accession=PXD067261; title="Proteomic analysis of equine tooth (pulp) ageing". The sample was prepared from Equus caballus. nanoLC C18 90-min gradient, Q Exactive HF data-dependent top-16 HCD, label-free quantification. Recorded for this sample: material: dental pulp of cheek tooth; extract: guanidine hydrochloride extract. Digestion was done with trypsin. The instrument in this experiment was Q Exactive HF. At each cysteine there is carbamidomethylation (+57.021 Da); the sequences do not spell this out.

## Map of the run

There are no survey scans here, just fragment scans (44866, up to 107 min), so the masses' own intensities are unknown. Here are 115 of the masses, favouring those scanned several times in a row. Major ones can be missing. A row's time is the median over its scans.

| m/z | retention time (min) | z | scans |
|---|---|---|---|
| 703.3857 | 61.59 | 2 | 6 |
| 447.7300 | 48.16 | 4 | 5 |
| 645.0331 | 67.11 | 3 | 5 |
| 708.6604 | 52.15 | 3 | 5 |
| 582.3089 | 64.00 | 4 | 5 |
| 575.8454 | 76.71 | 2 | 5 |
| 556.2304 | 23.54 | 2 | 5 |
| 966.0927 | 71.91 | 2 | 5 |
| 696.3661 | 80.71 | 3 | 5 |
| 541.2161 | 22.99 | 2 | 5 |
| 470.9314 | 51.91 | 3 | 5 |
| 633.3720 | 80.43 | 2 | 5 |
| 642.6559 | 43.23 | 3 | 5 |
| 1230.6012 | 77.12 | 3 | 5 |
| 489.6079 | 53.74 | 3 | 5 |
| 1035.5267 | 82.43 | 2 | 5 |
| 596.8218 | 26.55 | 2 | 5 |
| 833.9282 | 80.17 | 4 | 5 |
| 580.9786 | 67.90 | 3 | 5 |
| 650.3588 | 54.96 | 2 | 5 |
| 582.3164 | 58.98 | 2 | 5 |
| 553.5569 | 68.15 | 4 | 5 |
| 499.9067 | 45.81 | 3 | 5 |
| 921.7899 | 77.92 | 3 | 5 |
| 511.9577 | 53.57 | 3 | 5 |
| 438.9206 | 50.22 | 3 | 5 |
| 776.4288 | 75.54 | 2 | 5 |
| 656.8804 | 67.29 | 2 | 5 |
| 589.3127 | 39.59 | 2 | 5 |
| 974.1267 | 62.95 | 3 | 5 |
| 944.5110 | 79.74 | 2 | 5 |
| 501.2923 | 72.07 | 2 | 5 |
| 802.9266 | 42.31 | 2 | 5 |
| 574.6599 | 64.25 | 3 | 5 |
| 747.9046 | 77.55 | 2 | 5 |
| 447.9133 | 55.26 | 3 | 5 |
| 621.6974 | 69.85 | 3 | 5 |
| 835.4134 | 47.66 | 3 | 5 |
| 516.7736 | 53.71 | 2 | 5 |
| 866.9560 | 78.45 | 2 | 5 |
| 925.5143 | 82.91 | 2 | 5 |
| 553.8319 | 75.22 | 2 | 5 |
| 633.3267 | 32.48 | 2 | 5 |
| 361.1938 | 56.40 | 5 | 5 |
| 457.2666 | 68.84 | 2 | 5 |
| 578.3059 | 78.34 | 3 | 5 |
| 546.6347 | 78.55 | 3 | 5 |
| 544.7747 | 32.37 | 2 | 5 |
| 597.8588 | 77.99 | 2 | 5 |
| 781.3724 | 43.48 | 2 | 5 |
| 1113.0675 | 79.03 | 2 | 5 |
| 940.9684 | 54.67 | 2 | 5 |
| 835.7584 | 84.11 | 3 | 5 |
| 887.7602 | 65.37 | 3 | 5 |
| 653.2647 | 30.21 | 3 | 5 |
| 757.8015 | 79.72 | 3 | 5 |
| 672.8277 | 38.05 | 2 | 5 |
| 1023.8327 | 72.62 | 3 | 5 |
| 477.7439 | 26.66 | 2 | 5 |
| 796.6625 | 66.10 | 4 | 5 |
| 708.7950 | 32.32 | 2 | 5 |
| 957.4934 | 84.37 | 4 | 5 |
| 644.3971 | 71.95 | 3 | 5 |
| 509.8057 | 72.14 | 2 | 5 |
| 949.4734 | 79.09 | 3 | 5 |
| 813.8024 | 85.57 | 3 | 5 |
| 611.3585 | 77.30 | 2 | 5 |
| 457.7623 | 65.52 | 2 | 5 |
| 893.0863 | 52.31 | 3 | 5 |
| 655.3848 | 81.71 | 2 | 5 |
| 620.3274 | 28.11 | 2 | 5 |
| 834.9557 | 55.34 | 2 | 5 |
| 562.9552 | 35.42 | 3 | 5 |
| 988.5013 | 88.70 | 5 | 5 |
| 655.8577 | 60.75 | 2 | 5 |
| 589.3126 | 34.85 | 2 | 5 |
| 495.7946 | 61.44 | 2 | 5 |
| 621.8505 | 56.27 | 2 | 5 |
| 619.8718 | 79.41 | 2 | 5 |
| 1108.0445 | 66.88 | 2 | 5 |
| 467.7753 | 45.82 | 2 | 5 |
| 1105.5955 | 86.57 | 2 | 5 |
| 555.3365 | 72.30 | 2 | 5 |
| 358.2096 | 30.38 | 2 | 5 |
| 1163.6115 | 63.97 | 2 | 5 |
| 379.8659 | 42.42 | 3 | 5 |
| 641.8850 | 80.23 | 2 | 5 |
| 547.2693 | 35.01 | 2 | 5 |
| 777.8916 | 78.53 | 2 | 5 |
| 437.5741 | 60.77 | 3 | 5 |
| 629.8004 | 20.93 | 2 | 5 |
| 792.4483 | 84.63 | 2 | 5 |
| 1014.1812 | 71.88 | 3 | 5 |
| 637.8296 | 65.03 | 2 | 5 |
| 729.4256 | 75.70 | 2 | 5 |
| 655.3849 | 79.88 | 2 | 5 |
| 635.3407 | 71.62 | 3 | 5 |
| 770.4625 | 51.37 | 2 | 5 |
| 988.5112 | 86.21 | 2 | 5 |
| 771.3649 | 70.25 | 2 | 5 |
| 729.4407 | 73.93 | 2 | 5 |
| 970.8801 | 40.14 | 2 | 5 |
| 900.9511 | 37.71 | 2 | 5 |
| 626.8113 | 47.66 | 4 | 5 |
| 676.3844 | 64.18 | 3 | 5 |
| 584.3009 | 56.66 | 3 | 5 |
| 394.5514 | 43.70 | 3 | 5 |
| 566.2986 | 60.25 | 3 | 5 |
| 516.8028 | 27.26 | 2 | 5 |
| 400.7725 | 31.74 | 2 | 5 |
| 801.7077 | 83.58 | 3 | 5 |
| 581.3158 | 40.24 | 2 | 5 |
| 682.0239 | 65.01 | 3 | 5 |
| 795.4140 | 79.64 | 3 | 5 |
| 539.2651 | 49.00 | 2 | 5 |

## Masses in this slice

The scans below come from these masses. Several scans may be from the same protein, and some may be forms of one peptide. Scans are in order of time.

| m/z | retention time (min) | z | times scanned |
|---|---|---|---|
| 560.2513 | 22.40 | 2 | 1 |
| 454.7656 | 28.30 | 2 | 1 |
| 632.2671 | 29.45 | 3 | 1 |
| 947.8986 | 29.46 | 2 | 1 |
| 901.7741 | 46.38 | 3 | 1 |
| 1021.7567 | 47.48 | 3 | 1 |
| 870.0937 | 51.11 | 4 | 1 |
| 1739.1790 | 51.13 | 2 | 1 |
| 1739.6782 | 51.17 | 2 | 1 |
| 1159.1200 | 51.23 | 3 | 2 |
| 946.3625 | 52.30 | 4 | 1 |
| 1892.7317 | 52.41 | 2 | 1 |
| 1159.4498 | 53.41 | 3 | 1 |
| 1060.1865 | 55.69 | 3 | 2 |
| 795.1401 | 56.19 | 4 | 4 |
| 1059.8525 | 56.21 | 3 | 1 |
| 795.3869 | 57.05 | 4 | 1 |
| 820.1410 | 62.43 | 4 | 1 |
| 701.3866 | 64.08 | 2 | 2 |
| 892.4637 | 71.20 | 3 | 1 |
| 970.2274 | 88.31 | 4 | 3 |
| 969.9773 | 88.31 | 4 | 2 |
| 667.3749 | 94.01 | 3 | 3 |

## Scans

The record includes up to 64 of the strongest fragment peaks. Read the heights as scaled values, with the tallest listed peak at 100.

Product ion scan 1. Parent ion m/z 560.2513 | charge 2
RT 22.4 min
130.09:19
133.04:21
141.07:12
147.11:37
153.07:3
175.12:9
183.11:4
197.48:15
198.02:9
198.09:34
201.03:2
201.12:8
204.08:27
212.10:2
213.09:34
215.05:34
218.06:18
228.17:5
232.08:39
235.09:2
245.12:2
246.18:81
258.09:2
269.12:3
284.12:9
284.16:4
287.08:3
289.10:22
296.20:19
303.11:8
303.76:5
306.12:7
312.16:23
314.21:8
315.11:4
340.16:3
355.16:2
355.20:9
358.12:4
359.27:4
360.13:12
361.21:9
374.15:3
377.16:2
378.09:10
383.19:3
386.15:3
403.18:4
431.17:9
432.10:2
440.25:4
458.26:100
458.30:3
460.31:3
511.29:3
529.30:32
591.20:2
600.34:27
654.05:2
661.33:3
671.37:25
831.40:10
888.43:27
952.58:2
Assignments: y1 +K at 147.11, y2 +V at 246.18, y3 +D at 361.21, y4 +P at 458.26, y5 +A at 529.30, y6 +A at 600.34, y7 +A at 671.37, y8 +C at 831.40, y9 +G at 888.43, b2 +AC at 232.08, b3 +G at 289.10, b6 +CAA at 591.20, y1-NH3 at 130.09, y2-H2O at 228.17, y4-H2O at 440.25, y5-H2O at 511.29, a2 at 204.08, PD internal at 213.09, CG internal at 218.06, APD internal at 284.12, CAA internal at 303.11, PDV internal at 312.16, AAPD internal at 355.16, GCAA internal at 360.13, CAAA internal at 374.15, CGC internal at 378.09, APDV internal at 383.19, C(cam) immonium at 133.04
Sequence: ACGCAAAPDVK - 99%

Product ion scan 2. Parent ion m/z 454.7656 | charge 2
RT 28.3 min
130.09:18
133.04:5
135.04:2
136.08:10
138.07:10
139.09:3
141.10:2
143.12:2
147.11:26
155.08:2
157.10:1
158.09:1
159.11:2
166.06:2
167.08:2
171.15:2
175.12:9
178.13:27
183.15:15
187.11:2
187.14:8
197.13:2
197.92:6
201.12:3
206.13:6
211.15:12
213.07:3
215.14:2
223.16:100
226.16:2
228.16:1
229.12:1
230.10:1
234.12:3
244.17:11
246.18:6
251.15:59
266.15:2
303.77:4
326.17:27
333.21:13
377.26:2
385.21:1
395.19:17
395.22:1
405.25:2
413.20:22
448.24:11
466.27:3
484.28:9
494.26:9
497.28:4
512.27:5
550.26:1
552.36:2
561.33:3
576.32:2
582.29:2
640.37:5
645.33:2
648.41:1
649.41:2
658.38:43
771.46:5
Assignments: y1 +K at 147.11, y2 +V at 246.18, y3 +S at 333.21, y4 +D at 448.24, y5 +L at 561.33, y6 +P at 658.38, y7 +L at 771.46, b2 +HL at 251.15, b5 +PLD at 576.32, y1-NH3 at 130.09, y6-H2O at 640.37, b6-H2O at 645.33, a2 at 223.16, SV-CO internal at 159.11, LP-CO internal at 183.15, SV internal at 187.11, LD-CO internal at 201.12, LP internal at 211.15, LD internal at 229.12, PLD internal at 326.17, PLDS internal at 413.20, PLDSV internal at 512.27
Sequence: HLPLDSVK - 99%

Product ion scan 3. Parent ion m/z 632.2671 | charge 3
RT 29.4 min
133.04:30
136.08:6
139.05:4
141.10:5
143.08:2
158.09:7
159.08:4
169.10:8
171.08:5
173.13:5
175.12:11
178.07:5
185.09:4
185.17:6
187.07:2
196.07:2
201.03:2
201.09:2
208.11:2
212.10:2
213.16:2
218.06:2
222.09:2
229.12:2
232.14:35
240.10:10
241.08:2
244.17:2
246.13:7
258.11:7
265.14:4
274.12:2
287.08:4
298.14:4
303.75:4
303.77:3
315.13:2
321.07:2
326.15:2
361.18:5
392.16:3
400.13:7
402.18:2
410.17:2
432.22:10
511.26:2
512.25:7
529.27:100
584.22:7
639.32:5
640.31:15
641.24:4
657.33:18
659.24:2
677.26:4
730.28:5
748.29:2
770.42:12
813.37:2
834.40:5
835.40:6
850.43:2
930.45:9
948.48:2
Assignments: y1 +R at 175.12, y2 +G at 232.14, y3 +E at 361.18, y4 +A at 432.22, y5 +P at 529.27, y5²⁺ at 265.14, y6 +Q at 657.33, y7 +L at 770.42, y8 +C at 930.45, b2 +EQ at 258.11, b6 at 677.26, b7 +A at 748.29, y1-NH3 at 158.09, y5-H2O at 511.26, y5-NH3 at 512.25, y6-H2O at 639.32, y6-NH3 at 640.31, b2-H2O at 240.10, b2-NH3 at 241.08, b3-H2O at 400.13, b6-H2O at 659.24, b7-H2O at 730.28, PA-CO internal at 141.10, TG internal at 159.08, PA internal at 169.10, EG internal at 187.07, AE internal at 201.09, GC internal at 218.06, CL-CO internal at 246.13, CL internal at 274.12, PAE internal at 298.14, CC internal at 321.07, CLQ internal at 402.18, C(cam) immonium at 133.04
Sequence: EQCTTGAGCCLQPAEGR - 99%

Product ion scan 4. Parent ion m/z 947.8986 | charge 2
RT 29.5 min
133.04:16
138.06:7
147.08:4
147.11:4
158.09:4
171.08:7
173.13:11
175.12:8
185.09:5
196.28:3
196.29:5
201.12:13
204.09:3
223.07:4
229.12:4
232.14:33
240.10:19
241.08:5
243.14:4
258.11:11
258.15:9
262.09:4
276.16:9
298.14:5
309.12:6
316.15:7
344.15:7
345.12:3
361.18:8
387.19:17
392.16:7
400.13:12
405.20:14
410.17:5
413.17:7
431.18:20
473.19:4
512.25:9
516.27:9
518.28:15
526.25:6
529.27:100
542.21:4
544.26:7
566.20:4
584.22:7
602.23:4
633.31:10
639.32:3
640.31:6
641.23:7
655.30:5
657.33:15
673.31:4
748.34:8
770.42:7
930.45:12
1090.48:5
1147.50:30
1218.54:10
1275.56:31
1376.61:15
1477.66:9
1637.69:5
The same neutral mass as scan 3, in a different charge state and at about the same time. The peaks in common include that scan's b2, y1, y2, y3, y5, y6, y7 and y8.
Assignments: y1 +R at 175.12, y2 +G at 232.14, y3 +E at 361.18, y5 +PA at 529.27, y6 +Q at 657.33, y7 +L at 770.42, y8 +C at 930.45, y9 +C at 1090.48, y10 +G at 1147.50, y11 +A at 1218.54, y12 +G at 1275.56, y13 +T at 1376.61, y14 +T at 1477.66, y15 +C at 1637.69, b2 +EQ at 258.11, y1-NH3 at 158.09, y5-NH3 at 512.25, y6-H2O at 639.32, y6-NH3 at 640.31, b2-H2O at 240.10, b2-NH3 at 241.08, b3-H2O at 400.13, b5-H2O at 602.23, CT internal at 262.09, PAE internal at 298.14, C(cam) immonium at 133.04
Sequence: EQCTTGAGCCLQPAEGR - 99%

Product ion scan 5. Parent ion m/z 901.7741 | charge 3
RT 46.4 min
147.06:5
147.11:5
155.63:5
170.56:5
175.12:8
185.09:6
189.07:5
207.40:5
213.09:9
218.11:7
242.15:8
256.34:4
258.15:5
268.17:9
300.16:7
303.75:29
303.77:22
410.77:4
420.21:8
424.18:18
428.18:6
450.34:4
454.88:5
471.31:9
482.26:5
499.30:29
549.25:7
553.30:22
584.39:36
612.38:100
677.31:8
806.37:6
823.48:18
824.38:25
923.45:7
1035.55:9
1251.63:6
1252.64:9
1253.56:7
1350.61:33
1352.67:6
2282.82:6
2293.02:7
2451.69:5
Assignments: y1 +K at 147.11, y4 +SGE at 420.21, y5 +E at 549.25, y6 +Q at 677.31, y7 +F at 824.38, y8 +V at 923.45, y11 +SNE at 1253.56, y12 +P at 1350.61, b5 at 499.30, b6 +L at 612.38, b9 +PGG at 823.48, b11 +PD at 1035.55, b13 +SE at 1251.63, b14 +T at 1352.67, y2-H2O at 258.15, y7-H2O at 806.37, a5 at 471.31, a6 at 584.39, PS internal at 185.09, PD internal at 213.09, LPG internal at 268.17, PGGPD internal at 424.18, PSNE internal at 428.18, b13 13C at 1252.64
Sequence: RASAILPGGPDSETPSNEVFQESGEK with an M+1 precursor - 99%

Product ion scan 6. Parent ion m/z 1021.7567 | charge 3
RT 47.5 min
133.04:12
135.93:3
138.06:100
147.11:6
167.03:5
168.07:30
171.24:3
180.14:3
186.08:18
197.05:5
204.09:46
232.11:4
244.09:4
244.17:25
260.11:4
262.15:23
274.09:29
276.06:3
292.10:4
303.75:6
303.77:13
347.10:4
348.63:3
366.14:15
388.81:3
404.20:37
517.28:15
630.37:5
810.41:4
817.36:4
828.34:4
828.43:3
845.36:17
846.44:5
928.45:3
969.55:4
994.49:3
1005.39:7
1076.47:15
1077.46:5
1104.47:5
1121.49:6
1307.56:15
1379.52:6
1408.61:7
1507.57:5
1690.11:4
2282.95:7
Assignments: y1 +K at 147.11, y2 +P at 244.17, y3 +C at 404.20, y4 +I at 517.28, y5 +L at 630.37, y7 +SE at 846.44, y9 +DC at 1121.49, y11 +GE at 1307.56, y12 +T at 1408.61, b7 at 845.36, b8 +C at 1005.39, b9 +V at 1104.47, b11 +CD at 1379.52, b13 +AG at 1507.57, y7-H2O at 828.43, b7-NH3 at 828.34, a7 at 817.36, a9 at 1076.47, DAG internal at 244.09, CDA internal at 347.10, C(cam) immonium at 133.04
Sequence: GRCVENECVCDAGFTGEDCSELICPK with an M+1 precursor - 99%

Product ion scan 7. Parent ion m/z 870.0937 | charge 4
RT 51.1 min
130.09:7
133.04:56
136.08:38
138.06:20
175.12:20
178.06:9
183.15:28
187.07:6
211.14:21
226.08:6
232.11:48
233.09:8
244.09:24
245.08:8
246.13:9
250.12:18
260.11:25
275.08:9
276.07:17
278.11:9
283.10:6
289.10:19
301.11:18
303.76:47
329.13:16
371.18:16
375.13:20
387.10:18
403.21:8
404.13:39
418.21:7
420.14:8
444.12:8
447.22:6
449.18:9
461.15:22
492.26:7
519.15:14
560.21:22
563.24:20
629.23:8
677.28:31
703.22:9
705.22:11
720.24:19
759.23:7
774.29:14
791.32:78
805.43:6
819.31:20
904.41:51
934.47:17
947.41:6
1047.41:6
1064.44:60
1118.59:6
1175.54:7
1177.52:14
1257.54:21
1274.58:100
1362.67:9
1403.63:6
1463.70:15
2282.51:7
Assignments: y1 +R at 175.12, y3 +NN at 403.21, y4 +C at 563.24, y5 +N at 677.28, y6 +N at 791.32, y7 +L at 904.41, y8 +C at 1064.44, y9 +L at 1177.52, y10 +P at 1274.58, y11 +E at 1403.63, b2 +CV at 260.11, b3 +D at 375.13, b5 +GQ at 560.21, b6 +C at 720.24, b7 +V at 819.31, y6-NH3 at 774.29, y8-NH3 at 1047.41, y10-NH3 at 1257.54, b6-NH3 at 703.22, a1 at 133.04, a2 at 232.11, PL-CO internal at 183.15, GE internal at 187.07, PL internal at 211.14, QD internal at 244.09, ED internal at 245.08, CN internal at 275.08, DC internal at 276.07, QC internal at 289.10, DGQ internal at 301.11, PLC internal at 371.18, CQD internal at 404.13, CVC internal at 420.14, DGQC internal at 461.15, EDCN internal at 519.15
Sequence: CVDGQCVCQDGFAGEDCNEPLCLNNCNNR with an M+2 precursor - 95%

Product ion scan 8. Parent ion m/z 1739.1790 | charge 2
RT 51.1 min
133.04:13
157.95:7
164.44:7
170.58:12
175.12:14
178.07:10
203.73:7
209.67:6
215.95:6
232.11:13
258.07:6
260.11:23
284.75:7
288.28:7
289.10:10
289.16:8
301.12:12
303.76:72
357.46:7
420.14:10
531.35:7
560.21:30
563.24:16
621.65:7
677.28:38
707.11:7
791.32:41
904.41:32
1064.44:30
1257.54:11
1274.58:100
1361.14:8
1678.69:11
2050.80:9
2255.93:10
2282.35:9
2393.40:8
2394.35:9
Assignments: y1 +R at 175.12, y2 +N at 289.16, y4 +CN at 563.24, y5 +N at 677.28, y6 +N at 791.32, y7 +L at 904.41, y8 +C at 1064.44, y10 +PL at 1274.58, b2 +CV at 260.11, b5 +DGQ at 560.21, y10-NH3 at 1257.54, a1 at 133.04, a2 at 232.11, QC internal at 289.10, DGQ internal at 301.12, CVC internal at 420.14
Sequence: CVDGQCVCQDGFAGEDCNEPLCLNNCNNR with an M+2 precursor - 60%; or CVDGQCVCQDGFAGEDCN[+0.9840]EPLCLNNCNNR with an M+1 precursor - 25%

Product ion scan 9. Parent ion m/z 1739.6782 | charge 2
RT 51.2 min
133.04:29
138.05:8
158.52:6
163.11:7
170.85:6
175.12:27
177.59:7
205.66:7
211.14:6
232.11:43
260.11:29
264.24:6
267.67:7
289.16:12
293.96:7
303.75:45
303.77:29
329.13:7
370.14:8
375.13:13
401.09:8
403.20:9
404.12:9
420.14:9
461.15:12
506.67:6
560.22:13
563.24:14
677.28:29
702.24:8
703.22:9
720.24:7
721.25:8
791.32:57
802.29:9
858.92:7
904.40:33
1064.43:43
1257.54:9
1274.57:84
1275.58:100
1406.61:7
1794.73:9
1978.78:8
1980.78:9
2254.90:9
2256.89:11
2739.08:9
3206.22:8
Assignments: y1 +R at 175.12, y2 +N at 289.16, y3 +N at 403.20, y4 +C at 563.24, y5 +N at 677.28, y6 +N at 791.32, y7 +L at 904.40, y8 +C at 1064.43, y10 +PL at 1274.57, y16 at 1978.78, b2 +CV at 260.11, b3 +D at 375.13, b5 +GQ at 560.22, b6 +C at 720.24, y10-NH3 at 1257.54, y23-NH3 at 2739.08, b6-H2O at 702.24, b6-NH3 at 703.22, b7-NH3 at 802.29, a1 at 133.04, a2 at 232.11, PL internal at 211.14, CQD internal at 404.12, CVC internal at 420.14, DGQC internal at 461.15, y10 13C at 1275.58
Sequence: CVDGQCVCQDGFAGEDCNEPLCLNNCNNR with an M+3 precursor - 95%

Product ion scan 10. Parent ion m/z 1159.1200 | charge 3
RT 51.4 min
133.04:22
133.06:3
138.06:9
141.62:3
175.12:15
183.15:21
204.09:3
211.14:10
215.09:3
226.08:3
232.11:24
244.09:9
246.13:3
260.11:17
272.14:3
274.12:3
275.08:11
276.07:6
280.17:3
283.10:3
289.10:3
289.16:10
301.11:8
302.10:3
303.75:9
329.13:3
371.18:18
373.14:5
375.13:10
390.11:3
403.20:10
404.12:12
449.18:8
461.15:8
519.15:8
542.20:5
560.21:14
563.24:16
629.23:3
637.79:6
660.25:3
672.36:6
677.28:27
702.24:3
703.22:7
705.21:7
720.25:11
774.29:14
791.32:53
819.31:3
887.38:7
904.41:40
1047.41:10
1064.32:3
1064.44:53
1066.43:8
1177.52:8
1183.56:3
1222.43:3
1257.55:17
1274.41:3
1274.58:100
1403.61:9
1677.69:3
Assignments: y1 +R at 175.12, y2 +N at 289.16, y3 +N at 403.20, y4 +C at 563.24, y5 +N at 677.28, y6 +N at 791.32, y7 +L at 904.41, y8 +C at 1064.44, y9 +L at 1177.52, y10 +P at 1274.58, y10²⁺ at 637.79, y11 +E at 1403.61, y13 +CN at 1677.69, b2 +CV at 260.11, b3 +D at 375.13, b5 +GQ at 560.21, b6 +C at 720.25, b7 +V at 819.31, b10 +CQD at 1222.43, y2-NH3 at 272.14, y5-NH3 at 660.25, y6-NH3 at 774.29, y7-NH3 at 887.38, y8-NH3 at 1047.41, y10-NH3 at 1257.55, b5-H2O at 542.20, b6-H2O at 702.24, b6-NH3 at 703.22, a1 at 133.04, a2 at 232.11, PL-CO internal at 183.15, PL internal at 211.14, QD internal at 244.09, LC-CO internal at 246.13, LC internal at 274.12, CN internal at 275.08, DC internal at 276.07, QC internal at 289.10, DGQ internal at 301.11, GED internal at 302.10, PLC internal at 371.18, AGED internal at 373.14, DCN internal at 390.11, CQD internal at 404.12, DGQC internal at 461.15, EDCN internal at 519.15
Sequence: CVDGQCVCQDGFAGEDCNEPLCLNNCNNR - 99%

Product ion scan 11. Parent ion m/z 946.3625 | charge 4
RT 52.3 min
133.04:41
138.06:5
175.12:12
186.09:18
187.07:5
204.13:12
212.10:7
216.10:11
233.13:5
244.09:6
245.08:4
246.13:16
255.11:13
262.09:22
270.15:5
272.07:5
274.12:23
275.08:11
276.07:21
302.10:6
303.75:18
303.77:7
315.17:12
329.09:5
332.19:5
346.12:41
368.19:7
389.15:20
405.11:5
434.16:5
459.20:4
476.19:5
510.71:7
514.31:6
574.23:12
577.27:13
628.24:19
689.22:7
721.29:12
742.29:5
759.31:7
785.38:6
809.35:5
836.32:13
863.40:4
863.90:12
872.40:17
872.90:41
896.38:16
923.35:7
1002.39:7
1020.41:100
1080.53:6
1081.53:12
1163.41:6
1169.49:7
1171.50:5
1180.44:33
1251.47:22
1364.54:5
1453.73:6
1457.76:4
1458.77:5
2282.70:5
Assignments: y2 +GK at 204.13, y3 +Q at 332.19, y6 +CND at 721.29, y7 +D at 836.32, y8 +S at 923.35, y9 +P at 1020.41, y9²⁺ at 510.71, y10 +C at 1180.44, y11 +A at 1251.47, b2 +GQ at 186.09, b3 +C at 346.12, b4 +L at 459.20, b5 +D at 574.23, b7 +GQ at 759.31, y3-NH3 at 315.17, y9-H2O at 1002.39, y10-NH3 at 1163.41, b3-NH3 at 329.09, b7-NH3 at 742.29, EG internal at 187.07, SQ internal at 216.10, DQ internal at 244.09, DE internal at 245.08, CL-CO internal at 246.13, CL internal at 274.12, CN internal at 275.08, CD internal at 276.07, DEG internal at 302.10, CLD internal at 389.15, CDE internal at 405.11, CLC internal at 434.16, PSDCND internal at 689.22, C(cam) immonium at 133.04
Sequence: GQCLDGQCLCDEGFTGEDCSQLACPSDCNDQGK with an M+1 precursor - 75%; or GQCLDGQCLCDEGFTGEDCSQ[+0.9840]LACPSDCNDQGK - 15%

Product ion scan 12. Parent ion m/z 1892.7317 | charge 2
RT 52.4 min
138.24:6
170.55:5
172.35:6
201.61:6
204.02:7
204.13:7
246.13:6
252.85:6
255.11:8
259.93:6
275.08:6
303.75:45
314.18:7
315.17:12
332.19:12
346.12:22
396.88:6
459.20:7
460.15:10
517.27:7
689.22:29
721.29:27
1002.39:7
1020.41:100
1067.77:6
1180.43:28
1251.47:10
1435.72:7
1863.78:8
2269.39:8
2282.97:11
Assignments: y2 +GK at 204.13, y3 +Q at 332.19, y6 +CND at 721.29, y9 +PSD at 1020.41, y10 +C at 1180.43, y11 +A at 1251.47, b3 +GQC at 346.12, b4 +L at 459.20, y3-H2O at 314.18, y3-NH3 at 315.17, y9-H2O at 1002.39, CN internal at 275.08, CPSD internal at 460.15, PSDCND internal at 689.22
Sequence: GQCLDGQCLCDEGFTGEDCSQLACPSDCNDQGK with an M+3 precursor - 90%

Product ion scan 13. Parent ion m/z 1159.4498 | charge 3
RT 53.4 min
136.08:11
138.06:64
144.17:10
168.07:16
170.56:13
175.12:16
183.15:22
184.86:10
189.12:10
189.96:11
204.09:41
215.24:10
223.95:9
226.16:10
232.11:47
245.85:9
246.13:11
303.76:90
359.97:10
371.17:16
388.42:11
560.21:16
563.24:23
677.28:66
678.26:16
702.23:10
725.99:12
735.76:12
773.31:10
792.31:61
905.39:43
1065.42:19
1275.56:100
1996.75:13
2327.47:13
Assignments: y1 +R at 175.12, y4 +CNN at 563.24, y5 +N[+0.9840] at 678.26, y6 +N at 792.31, y7 +L at 905.39, y8 +C at 1065.42, y10 +PL at 1275.56, b5 at 560.21, b6-H2O at 702.23, a2 at 232.11, PLC internal at 371.17
Sequence: CVDGQCVCQDGFAGEDCNEPLCLNN[+0.9840]CNNR - 45%; or CVDGQCVCQDGFAGEDCNEPLCLN[+0.9840]NCNNR - 40%

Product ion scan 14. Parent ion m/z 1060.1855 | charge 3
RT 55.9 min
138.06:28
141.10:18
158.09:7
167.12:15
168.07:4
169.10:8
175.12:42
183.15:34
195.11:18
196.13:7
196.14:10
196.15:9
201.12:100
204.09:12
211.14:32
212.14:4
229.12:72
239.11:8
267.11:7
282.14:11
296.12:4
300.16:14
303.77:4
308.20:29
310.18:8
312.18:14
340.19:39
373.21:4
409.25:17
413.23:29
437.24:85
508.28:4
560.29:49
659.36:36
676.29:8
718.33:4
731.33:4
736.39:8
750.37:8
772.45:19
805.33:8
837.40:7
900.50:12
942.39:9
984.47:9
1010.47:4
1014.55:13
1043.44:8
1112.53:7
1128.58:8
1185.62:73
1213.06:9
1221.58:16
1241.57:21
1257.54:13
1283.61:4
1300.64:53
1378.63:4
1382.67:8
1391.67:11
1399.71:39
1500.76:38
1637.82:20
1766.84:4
Assignments: y1 +R at 175.12, y2 +H at 312.18, y3 +T at 413.23, y4 +F at 560.29, y5 +V at 659.36, y6 +I at 772.45, y7 +Q at 900.50, y8 +N at 1014.55, y9 +N at 1128.58, y10 +G at 1185.62, y11 +D at 1300.64, y12 +V at 1399.71, y13 +T at 1500.76, y14 +H at 1637.82, y21²⁺ at 1221.58, b2 +DL at 229.12, b3 +A at 300.16, b7 at 736.39, b12 at 1283.61, y1-NH3 at 158.09, y21-NH3²⁺ at 1213.06, b3-H2O at 282.14, a2 at 201.12, AP-CO internal at 141.10, PP-CO internal at 167.12, AP internal at 169.10, PL-CO internal at 183.15, PP internal at 195.11, PL internal at 211.14, HT internal at 239.11, EH internal at 267.11, PPL internal at 308.20, PLE internal at 340.19, PPLE internal at 437.24, PSESFQ internal at 676.29
Sequence: DLAPPLEPSESFQEHTVDGNNQIVFTHR with an M+1 precursor - 99%

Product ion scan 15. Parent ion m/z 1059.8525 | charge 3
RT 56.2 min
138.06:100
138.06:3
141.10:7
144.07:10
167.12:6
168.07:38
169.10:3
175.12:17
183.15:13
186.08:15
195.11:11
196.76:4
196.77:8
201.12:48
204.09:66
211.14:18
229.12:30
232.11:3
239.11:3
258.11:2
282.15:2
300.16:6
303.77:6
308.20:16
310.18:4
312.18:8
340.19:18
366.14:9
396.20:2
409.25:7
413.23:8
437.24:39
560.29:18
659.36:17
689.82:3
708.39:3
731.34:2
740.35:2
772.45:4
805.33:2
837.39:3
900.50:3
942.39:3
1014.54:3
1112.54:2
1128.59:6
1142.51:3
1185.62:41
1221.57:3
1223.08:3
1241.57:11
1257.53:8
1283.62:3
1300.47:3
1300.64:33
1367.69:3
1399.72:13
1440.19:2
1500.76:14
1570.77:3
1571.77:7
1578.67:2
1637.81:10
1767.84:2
Assignments: y1 +R at 175.12, y2 +H at 312.18, y3 +T at 413.23, y4 +F at 560.29, y5 +V at 659.36, y6 +I at 772.45, y7 +Q at 900.50, y8 +N at 1014.54, y9 +N at 1128.59, y10 +G at 1185.62, y11 +D at 1300.64, y12 +V at 1399.72, y13 +T at 1500.76, y14 +H at 1637.81, y21²⁺ at 1221.57, b2 +DL at 229.12, b3 +A at 300.16, b12 at 1283.62, y3-NH3 at 396.20, b3-H2O at 282.15, a2 at 201.12, PPL internal at 308.20, PLE internal at 340.19, PPLE internal at 437.24
Sequence: DLAPPLEPSESFQEHTVDGNNQIVFTHR - 99%

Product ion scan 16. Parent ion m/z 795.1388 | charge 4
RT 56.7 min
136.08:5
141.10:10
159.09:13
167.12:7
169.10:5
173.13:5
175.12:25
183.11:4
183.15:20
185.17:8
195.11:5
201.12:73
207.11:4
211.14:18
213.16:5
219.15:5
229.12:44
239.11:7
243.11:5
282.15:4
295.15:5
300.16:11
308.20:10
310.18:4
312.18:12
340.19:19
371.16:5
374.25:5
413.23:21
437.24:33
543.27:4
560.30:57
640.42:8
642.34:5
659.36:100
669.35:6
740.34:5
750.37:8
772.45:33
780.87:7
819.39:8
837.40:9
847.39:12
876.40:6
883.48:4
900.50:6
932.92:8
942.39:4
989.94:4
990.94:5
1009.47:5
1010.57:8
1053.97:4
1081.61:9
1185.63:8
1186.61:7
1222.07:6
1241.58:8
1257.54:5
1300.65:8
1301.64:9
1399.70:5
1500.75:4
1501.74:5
Same neutral mass as scan 15, in a different charge state and at about the same time. Recurring here: that scan's y4, y5, y6, y7, y10, y11, y12 and y13.
Assignments: y1 +R at 175.12, y2 +H at 312.18, y3 +T at 413.23, y3²⁺ at 207.11, y4 +F at 560.30, y5 +V at 659.36, y6 +I at 772.45, y7 +Q at 900.50, y10 +GNN at 1185.63, y11 +D at 1300.65, y12 +V at 1399.70, y13 +T at 1500.75, b2 +DL at 229.12, b3 +A at 300.16, y2-NH3 at 295.15, y4-NH3 at 543.27, y5-NH3 at 642.34, y7-NH3 at 883.48, b3-H2O at 282.15, a2 at 201.12, AP-CO internal at 141.10, PP-CO internal at 167.12, AP internal at 169.10, PL-CO internal at 183.15, IV-CO internal at 185.17, PP internal at 195.11, PL internal at 211.14, IV internal at 213.16, HT internal at 239.11, NQ internal at 243.11, PPL internal at 308.20, PLE internal at 340.19, PPLE internal at 437.24, y11 13C at 1301.64
Sequence: DLAPPLEPSESFQEHTVDGNNQIVFTHR - 90%

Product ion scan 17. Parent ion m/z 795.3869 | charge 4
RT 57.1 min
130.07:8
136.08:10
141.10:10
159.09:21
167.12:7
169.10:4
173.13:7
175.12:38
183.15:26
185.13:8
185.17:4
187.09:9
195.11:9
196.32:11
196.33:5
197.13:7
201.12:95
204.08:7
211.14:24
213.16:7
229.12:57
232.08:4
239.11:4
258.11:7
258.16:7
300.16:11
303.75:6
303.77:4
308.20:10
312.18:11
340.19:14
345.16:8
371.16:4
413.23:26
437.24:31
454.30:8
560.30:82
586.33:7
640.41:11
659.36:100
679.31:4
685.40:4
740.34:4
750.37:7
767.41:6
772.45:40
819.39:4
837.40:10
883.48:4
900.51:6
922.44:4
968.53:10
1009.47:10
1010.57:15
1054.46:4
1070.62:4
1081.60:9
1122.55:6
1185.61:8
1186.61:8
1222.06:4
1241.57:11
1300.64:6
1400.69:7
Assignments: y1 +R at 175.12, y2 +H at 312.18, y3 +T at 413.23, y4 +F at 560.30, y5 +V at 659.36, y6 +I at 772.45, y7 +Q at 900.51, y10 +GNN at 1185.61, y11 +D at 1300.64, y21²⁺ at 1222.06, b2 +DL at 229.12, b3 +A at 300.16, y7-NH3 at 883.48, a2 at 201.12, AP-CO internal at 141.10, PP-CO internal at 167.12, AP internal at 169.10, PL-CO internal at 183.15, LA internal at 185.13, IV-CO internal at 185.17, PP internal at 195.11, PL internal at 211.14, IV internal at 213.16, HT internal at 239.11, PPL internal at 308.20, PLE internal at 340.19, PPLE internal at 437.24, y10 13C at 1186.61
Sequence: DLAPPLEPSESFQ[+0.9840]EHTVDGNNQIVFTHR - 25%; or DLAPPLEPSESFQEHTVDGNNQIVFTHR with an M+1 precursor - 15%; or DLAPPLEPSESFQEHTVDGNN[+0.9840]QIVFTHR - 15%; or DLAPPLEPSESFQEHTVDGN[+0.9840]NQIVFTHR - 10%

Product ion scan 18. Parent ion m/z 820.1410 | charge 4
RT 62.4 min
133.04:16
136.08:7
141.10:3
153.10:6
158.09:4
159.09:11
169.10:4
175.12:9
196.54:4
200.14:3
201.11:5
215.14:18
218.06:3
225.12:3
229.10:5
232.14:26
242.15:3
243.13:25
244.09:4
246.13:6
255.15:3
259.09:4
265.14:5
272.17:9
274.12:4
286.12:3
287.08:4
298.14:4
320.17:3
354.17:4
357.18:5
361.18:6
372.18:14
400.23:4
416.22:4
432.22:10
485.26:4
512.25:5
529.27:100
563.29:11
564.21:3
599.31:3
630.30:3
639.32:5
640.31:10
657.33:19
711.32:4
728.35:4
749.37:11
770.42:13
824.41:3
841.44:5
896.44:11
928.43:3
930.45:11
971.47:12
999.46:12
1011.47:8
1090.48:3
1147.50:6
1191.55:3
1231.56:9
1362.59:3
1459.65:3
Relative to scan 4, the neutral mass is about 1382.75 Da heavier. The peaks in common include scan 4's y2, y3, y5, y6, y7, y8, y9 and y10.
Assignments: y1 +R at 175.12, y2 +G at 232.14, y3 +E at 361.18, y4 +A at 432.22, y5 +P at 529.27, y5²⁺ at 265.14, y6 +Q at 657.33, y7 +L at 770.42, y8 +C at 930.45, y9 +C at 1090.48, y10 +G at 1147.50, b2 +LE at 243.13, b3 +E at 372.18, b4 +L at 485.26, b6 +EN at 728.35, b7 +L at 841.44, y1-NH3 at 158.09, y5-NH3 at 512.25, y6-H2O at 639.32, y6-NH3 at 640.31, y6-H2O²⁺ at 320.17, y14-H2O at 1459.65, b2-H2O at 225.12, b3-H2O at 354.17, b6-NH3 at 711.32, b7-NH3 at 824.41, a2 at 215.14, PA-CO internal at 141.10, PA internal at 169.10, GC internal at 218.06, LQ internal at 242.15, EN internal at 244.09, CL-CO internal at 246.13, EE internal at 259.09, CL internal at 274.12, PAE internal at 298.14, LEN internal at 357.18, C(cam) immonium at 133.04
Sequence: LEELENLVSSLREQCTTGAGCCLQPAEGR - 99%
Further peaks fit a co-eluting peptide: GTWERPGGSAPMGYDFWYQPR/3 at m/z 820.04, with y2 at 272.17, y3 at 400.23, y4 at 563.29, b5 at 630.30, y5 at 749.37, y6 at 896.44, b9 at 928.43, b10 at 999.46, y7 at 1011.47, y9 at 1231.56, y10 at 1362.59

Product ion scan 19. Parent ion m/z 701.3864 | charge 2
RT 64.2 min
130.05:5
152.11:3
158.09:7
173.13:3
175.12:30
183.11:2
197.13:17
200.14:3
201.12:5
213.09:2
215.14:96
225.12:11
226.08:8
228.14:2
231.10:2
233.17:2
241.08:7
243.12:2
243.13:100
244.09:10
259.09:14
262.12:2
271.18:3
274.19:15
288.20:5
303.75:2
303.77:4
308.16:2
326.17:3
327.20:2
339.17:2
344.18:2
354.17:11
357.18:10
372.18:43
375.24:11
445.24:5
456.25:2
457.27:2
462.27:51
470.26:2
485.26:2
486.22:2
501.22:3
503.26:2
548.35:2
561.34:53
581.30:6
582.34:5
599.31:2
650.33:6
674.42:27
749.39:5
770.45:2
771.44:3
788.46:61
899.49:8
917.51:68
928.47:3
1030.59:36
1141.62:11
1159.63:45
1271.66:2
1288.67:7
Compared with scan 18, the neutral mass is about 1875.78 Da lighter. Recurring here: that scan's b2, b3, b4 and y1.
Assignments: y1 +R at 175.12, y2 +L at 288.20, y3 +S at 375.24, y4 +S at 462.27, y5 +V at 561.34, y6 +L at 674.42, y7 +N at 788.46, y8 +E at 917.51, y9 +L at 1030.59, y10 +E at 1159.63, y11 +E at 1288.67, b2 +LE at 243.13, b3 +E at 372.18, b4 +L at 485.26, y1-NH3 at 158.09, y2-NH3 at 271.18, y4-NH3 at 445.24, y7-H2O at 770.45, y7-NH3 at 771.44, y8-H2O at 899.49, y10-H2O at 1141.62, y11-NH3 at 1271.66, b2-H2O at 225.12, b3-H2O at 354.17, a2 at 215.14, a3 at 344.18, a4 at 457.27, SL-CO internal at 173.13, SL-H2O internal at 183.11, NL-CO internal at 200.14, SL internal at 201.12, EN-H2O internal at 226.08, NL internal at 228.14, EE-CO internal at 231.10, EE-H2O internal at 241.08, EN internal at 244.09, EE internal at 259.09, NLV internal at 327.20, LEN-H2O internal at 339.17, LEN internal at 357.18, ENLV internal at 456.25, LENL internal at 470.26, ELEN internal at 486.22, EELE internal at 501.22
Sequence: LEELENLVSSLR - 99%

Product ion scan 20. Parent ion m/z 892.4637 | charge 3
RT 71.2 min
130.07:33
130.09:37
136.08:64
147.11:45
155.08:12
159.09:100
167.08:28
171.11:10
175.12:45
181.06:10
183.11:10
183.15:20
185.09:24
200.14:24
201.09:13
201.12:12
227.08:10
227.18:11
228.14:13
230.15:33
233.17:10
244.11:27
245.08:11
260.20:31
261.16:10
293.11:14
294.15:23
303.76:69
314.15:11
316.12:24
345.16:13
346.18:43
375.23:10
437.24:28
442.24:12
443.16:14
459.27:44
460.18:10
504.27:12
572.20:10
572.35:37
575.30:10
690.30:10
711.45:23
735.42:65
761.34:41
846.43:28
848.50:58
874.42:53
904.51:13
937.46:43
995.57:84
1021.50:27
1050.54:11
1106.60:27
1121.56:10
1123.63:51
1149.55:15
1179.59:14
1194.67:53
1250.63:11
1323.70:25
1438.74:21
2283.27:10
Assignments: y1 +K at 147.11, y2 +I at 260.20, y3 +D at 375.23, y4 +E at 504.27, y5 +A at 575.30, y8 +SQF at 937.46, y9 +L at 1050.54, y10 +E at 1179.59, y11 +A at 1250.63, b2 +TK at 230.15, y1-NH3 at 130.09, Y immonium at 136.08
Sequence: TKPPLEPGTVLYEAELSQFAEDIK - 90%
Further peaks fit a co-eluting peptide: WGTDEAQFIYILGNR/2 at m/z 891.95, with y1 at 175.12, b2 at 244.11, b3 at 345.16, y3 at 346.18, y4 at 459.27, b4 at 460.18, y5 at 572.35, y6 at 735.42, y7 at 848.50, y8 at 995.57, y9 at 1123.63, y10 at 1194.67, y11 at 1323.70, y12 at 1438.74

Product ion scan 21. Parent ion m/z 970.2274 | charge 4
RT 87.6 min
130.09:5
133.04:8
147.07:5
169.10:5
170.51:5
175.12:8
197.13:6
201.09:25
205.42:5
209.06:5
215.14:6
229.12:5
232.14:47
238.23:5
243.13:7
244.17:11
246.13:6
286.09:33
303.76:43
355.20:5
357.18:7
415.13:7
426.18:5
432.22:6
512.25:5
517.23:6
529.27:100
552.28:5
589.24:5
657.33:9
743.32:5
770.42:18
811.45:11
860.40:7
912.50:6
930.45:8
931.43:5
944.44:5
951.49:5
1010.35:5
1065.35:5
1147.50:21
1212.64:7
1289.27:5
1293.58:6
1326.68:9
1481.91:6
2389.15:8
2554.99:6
Assignments: y1 +R at 175.12, y2 +G at 232.14, y4 +AE at 432.22, y5 +P at 529.27, y6 +Q at 657.33, y7 +L at 770.42, y8 +C at 930.45, y10 +GC at 1147.50, b2 +EL at 243.13, b10 at 1212.64, b11 +N at 1326.68, y5-NH3 at 512.25, a2 at 215.14, PA internal at 169.10, AE internal at 201.09, LEN internal at 357.18, C(cam) immonium at 133.04
Sequence: ELLSRLEELENLVSSLREQCTTGAGCCLQPAEGR with an M+2 precursor - 85%

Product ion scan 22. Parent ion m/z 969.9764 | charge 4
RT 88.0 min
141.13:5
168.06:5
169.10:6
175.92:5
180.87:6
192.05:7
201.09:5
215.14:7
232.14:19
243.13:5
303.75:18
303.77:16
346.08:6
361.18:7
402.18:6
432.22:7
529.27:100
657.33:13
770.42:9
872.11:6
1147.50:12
Assignments: y2 +GR at 232.14, y3 +E at 361.18, y4 +A at 432.22, y5 +P at 529.27, y6 +Q at 657.33, y7 +L at 770.42, y10 +GCC at 1147.50, b2 +EL at 243.13, a2 at 215.14, PA internal at 169.10, AE internal at 201.09, CLQ internal at 402.18
Sequence: ELLSRLEELENLVSSLREQCTTGAGCCLQPAEGR with an M+1 precursor - 55%

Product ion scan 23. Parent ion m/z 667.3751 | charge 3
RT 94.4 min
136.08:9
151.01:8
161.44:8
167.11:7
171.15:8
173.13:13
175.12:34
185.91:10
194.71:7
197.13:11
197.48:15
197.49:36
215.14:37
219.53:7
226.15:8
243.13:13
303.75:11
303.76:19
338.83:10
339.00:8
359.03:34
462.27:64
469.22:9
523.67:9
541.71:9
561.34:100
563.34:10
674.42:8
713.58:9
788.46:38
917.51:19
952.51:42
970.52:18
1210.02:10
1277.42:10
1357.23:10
Against scan 19, the neutral mass is about 598.35 Da heavier. Recurring here: scan 19's y1, y4, y5, y6, y7 and y8. Moved by the same mass: that scan's b3 to 970.52 (b8 here).
Assignments: y1 +R at 175.12, y4 +SSL at 462.27, y5 +V at 561.34, y6 +L at 674.42, y7 +N at 788.46, y8 +E at 917.51, b2 +EL at 243.13, b8 at 970.52, b8-H2O at 952.51, a2 at 215.14
Sequence: ELLSRLEELENLVSSLR - 99%

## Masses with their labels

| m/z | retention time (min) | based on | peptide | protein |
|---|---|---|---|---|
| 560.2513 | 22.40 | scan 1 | ACGCAAAPDVK | TNC |
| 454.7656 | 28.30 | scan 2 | HLPLDSVK | NIBAN1 |
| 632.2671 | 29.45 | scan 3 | EQCTTGAGCCLQPAEGR | TNC |
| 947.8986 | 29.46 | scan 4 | EQCTTGAGCCLQPAEGR | TNC |
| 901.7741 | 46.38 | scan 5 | RASAILPGGPDSETPSNEVFQESGEK with an M+1 precursor | NIBAN1 |
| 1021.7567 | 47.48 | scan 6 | GRCVENECVCDAGFTGEDCSELICPK with an M+1 precursor | TNC |
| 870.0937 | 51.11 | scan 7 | CVDGQCVCQDGFAGEDCNEPLCLNNCNNR with an M+2 precursor | TNC |
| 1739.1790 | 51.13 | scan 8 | CVDGQCVCQDGFAGEDCNEPLCLNNCNNR with an M+2 precursor (uncertain) | TNC |
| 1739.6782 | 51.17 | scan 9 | CVDGQCVCQDGFAGEDCNEPLCLNNCNNR with an M+3 precursor | TNC |
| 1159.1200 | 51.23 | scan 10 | CVDGQCVCQDGFAGEDCNEPLCLNNCNNR | TNC |
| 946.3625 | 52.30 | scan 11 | GQCLDGQCLCDEGFTGEDCSQLACPSDCNDQGK with an M+1 precursor (uncertain) | TNC |
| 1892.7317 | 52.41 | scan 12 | GQCLDGQCLCDEGFTGEDCSQLACPSDCNDQGK with an M+3 precursor | TNC |
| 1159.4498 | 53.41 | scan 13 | CVDGQCVCQDGFAGEDCNEPLCLNN[+0.9840]CNNR (site uncertain) | TNC |
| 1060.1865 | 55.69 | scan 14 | DLAPPLEPSESFQEHTVDGNNQIVFTHR with an M+1 precursor | TNC |
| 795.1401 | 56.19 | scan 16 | DLAPPLEPSESFQEHTVDGNNQIVFTHR | TNC |
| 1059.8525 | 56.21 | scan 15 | DLAPPLEPSESFQEHTVDGNNQIVFTHR | TNC |
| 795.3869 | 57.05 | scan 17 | DLAPPLEPSESFQ[+0.9840]EHTVDGNNQIVFTHR (only a guess) | TNC, if the peptide is right |
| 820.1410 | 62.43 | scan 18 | LEELENLVSSLREQCTTGAGCCLQPAEGR | TNC |
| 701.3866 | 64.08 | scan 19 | LEELENLVSSLR | TNC |
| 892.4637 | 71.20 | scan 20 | TKPPLEPGTVLYEAELSQFAEDIK | NIBAN1 |
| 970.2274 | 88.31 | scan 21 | ELLSRLEELENLVSSLREQCTTGAGCCLQPAEGR with an M+2 precursor | TNC |
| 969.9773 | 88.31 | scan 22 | ELLSRLEELENLVSSLREQCTTGAGCCLQPAEGR with an M+1 precursor (uncertain) | TNC, if the peptide is right |
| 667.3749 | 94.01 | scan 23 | ELLSRLEELENLVSSLR | TNC |

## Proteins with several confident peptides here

- Scans 1, 3, 4, 6, 7, 8, 9, 10, 11, 12, 13, 14, 15, 16, 18, 19, 21 and 23: 10 peptides of Tenascin (TNC, A0A3Q2HD92). These scans cover residues 76-103, 110-154, 198-230 and 263-317 of its 2384 residues. Scans 17 and 22 may belong here too.
- Scans 2, 5 and 20: 3 peptides of Niban apoptosis regulator 1 (NIBAN1, A0A9L0THA7). These scans cover residues 61-84, 398-405 and 600-625 of its 937 residues.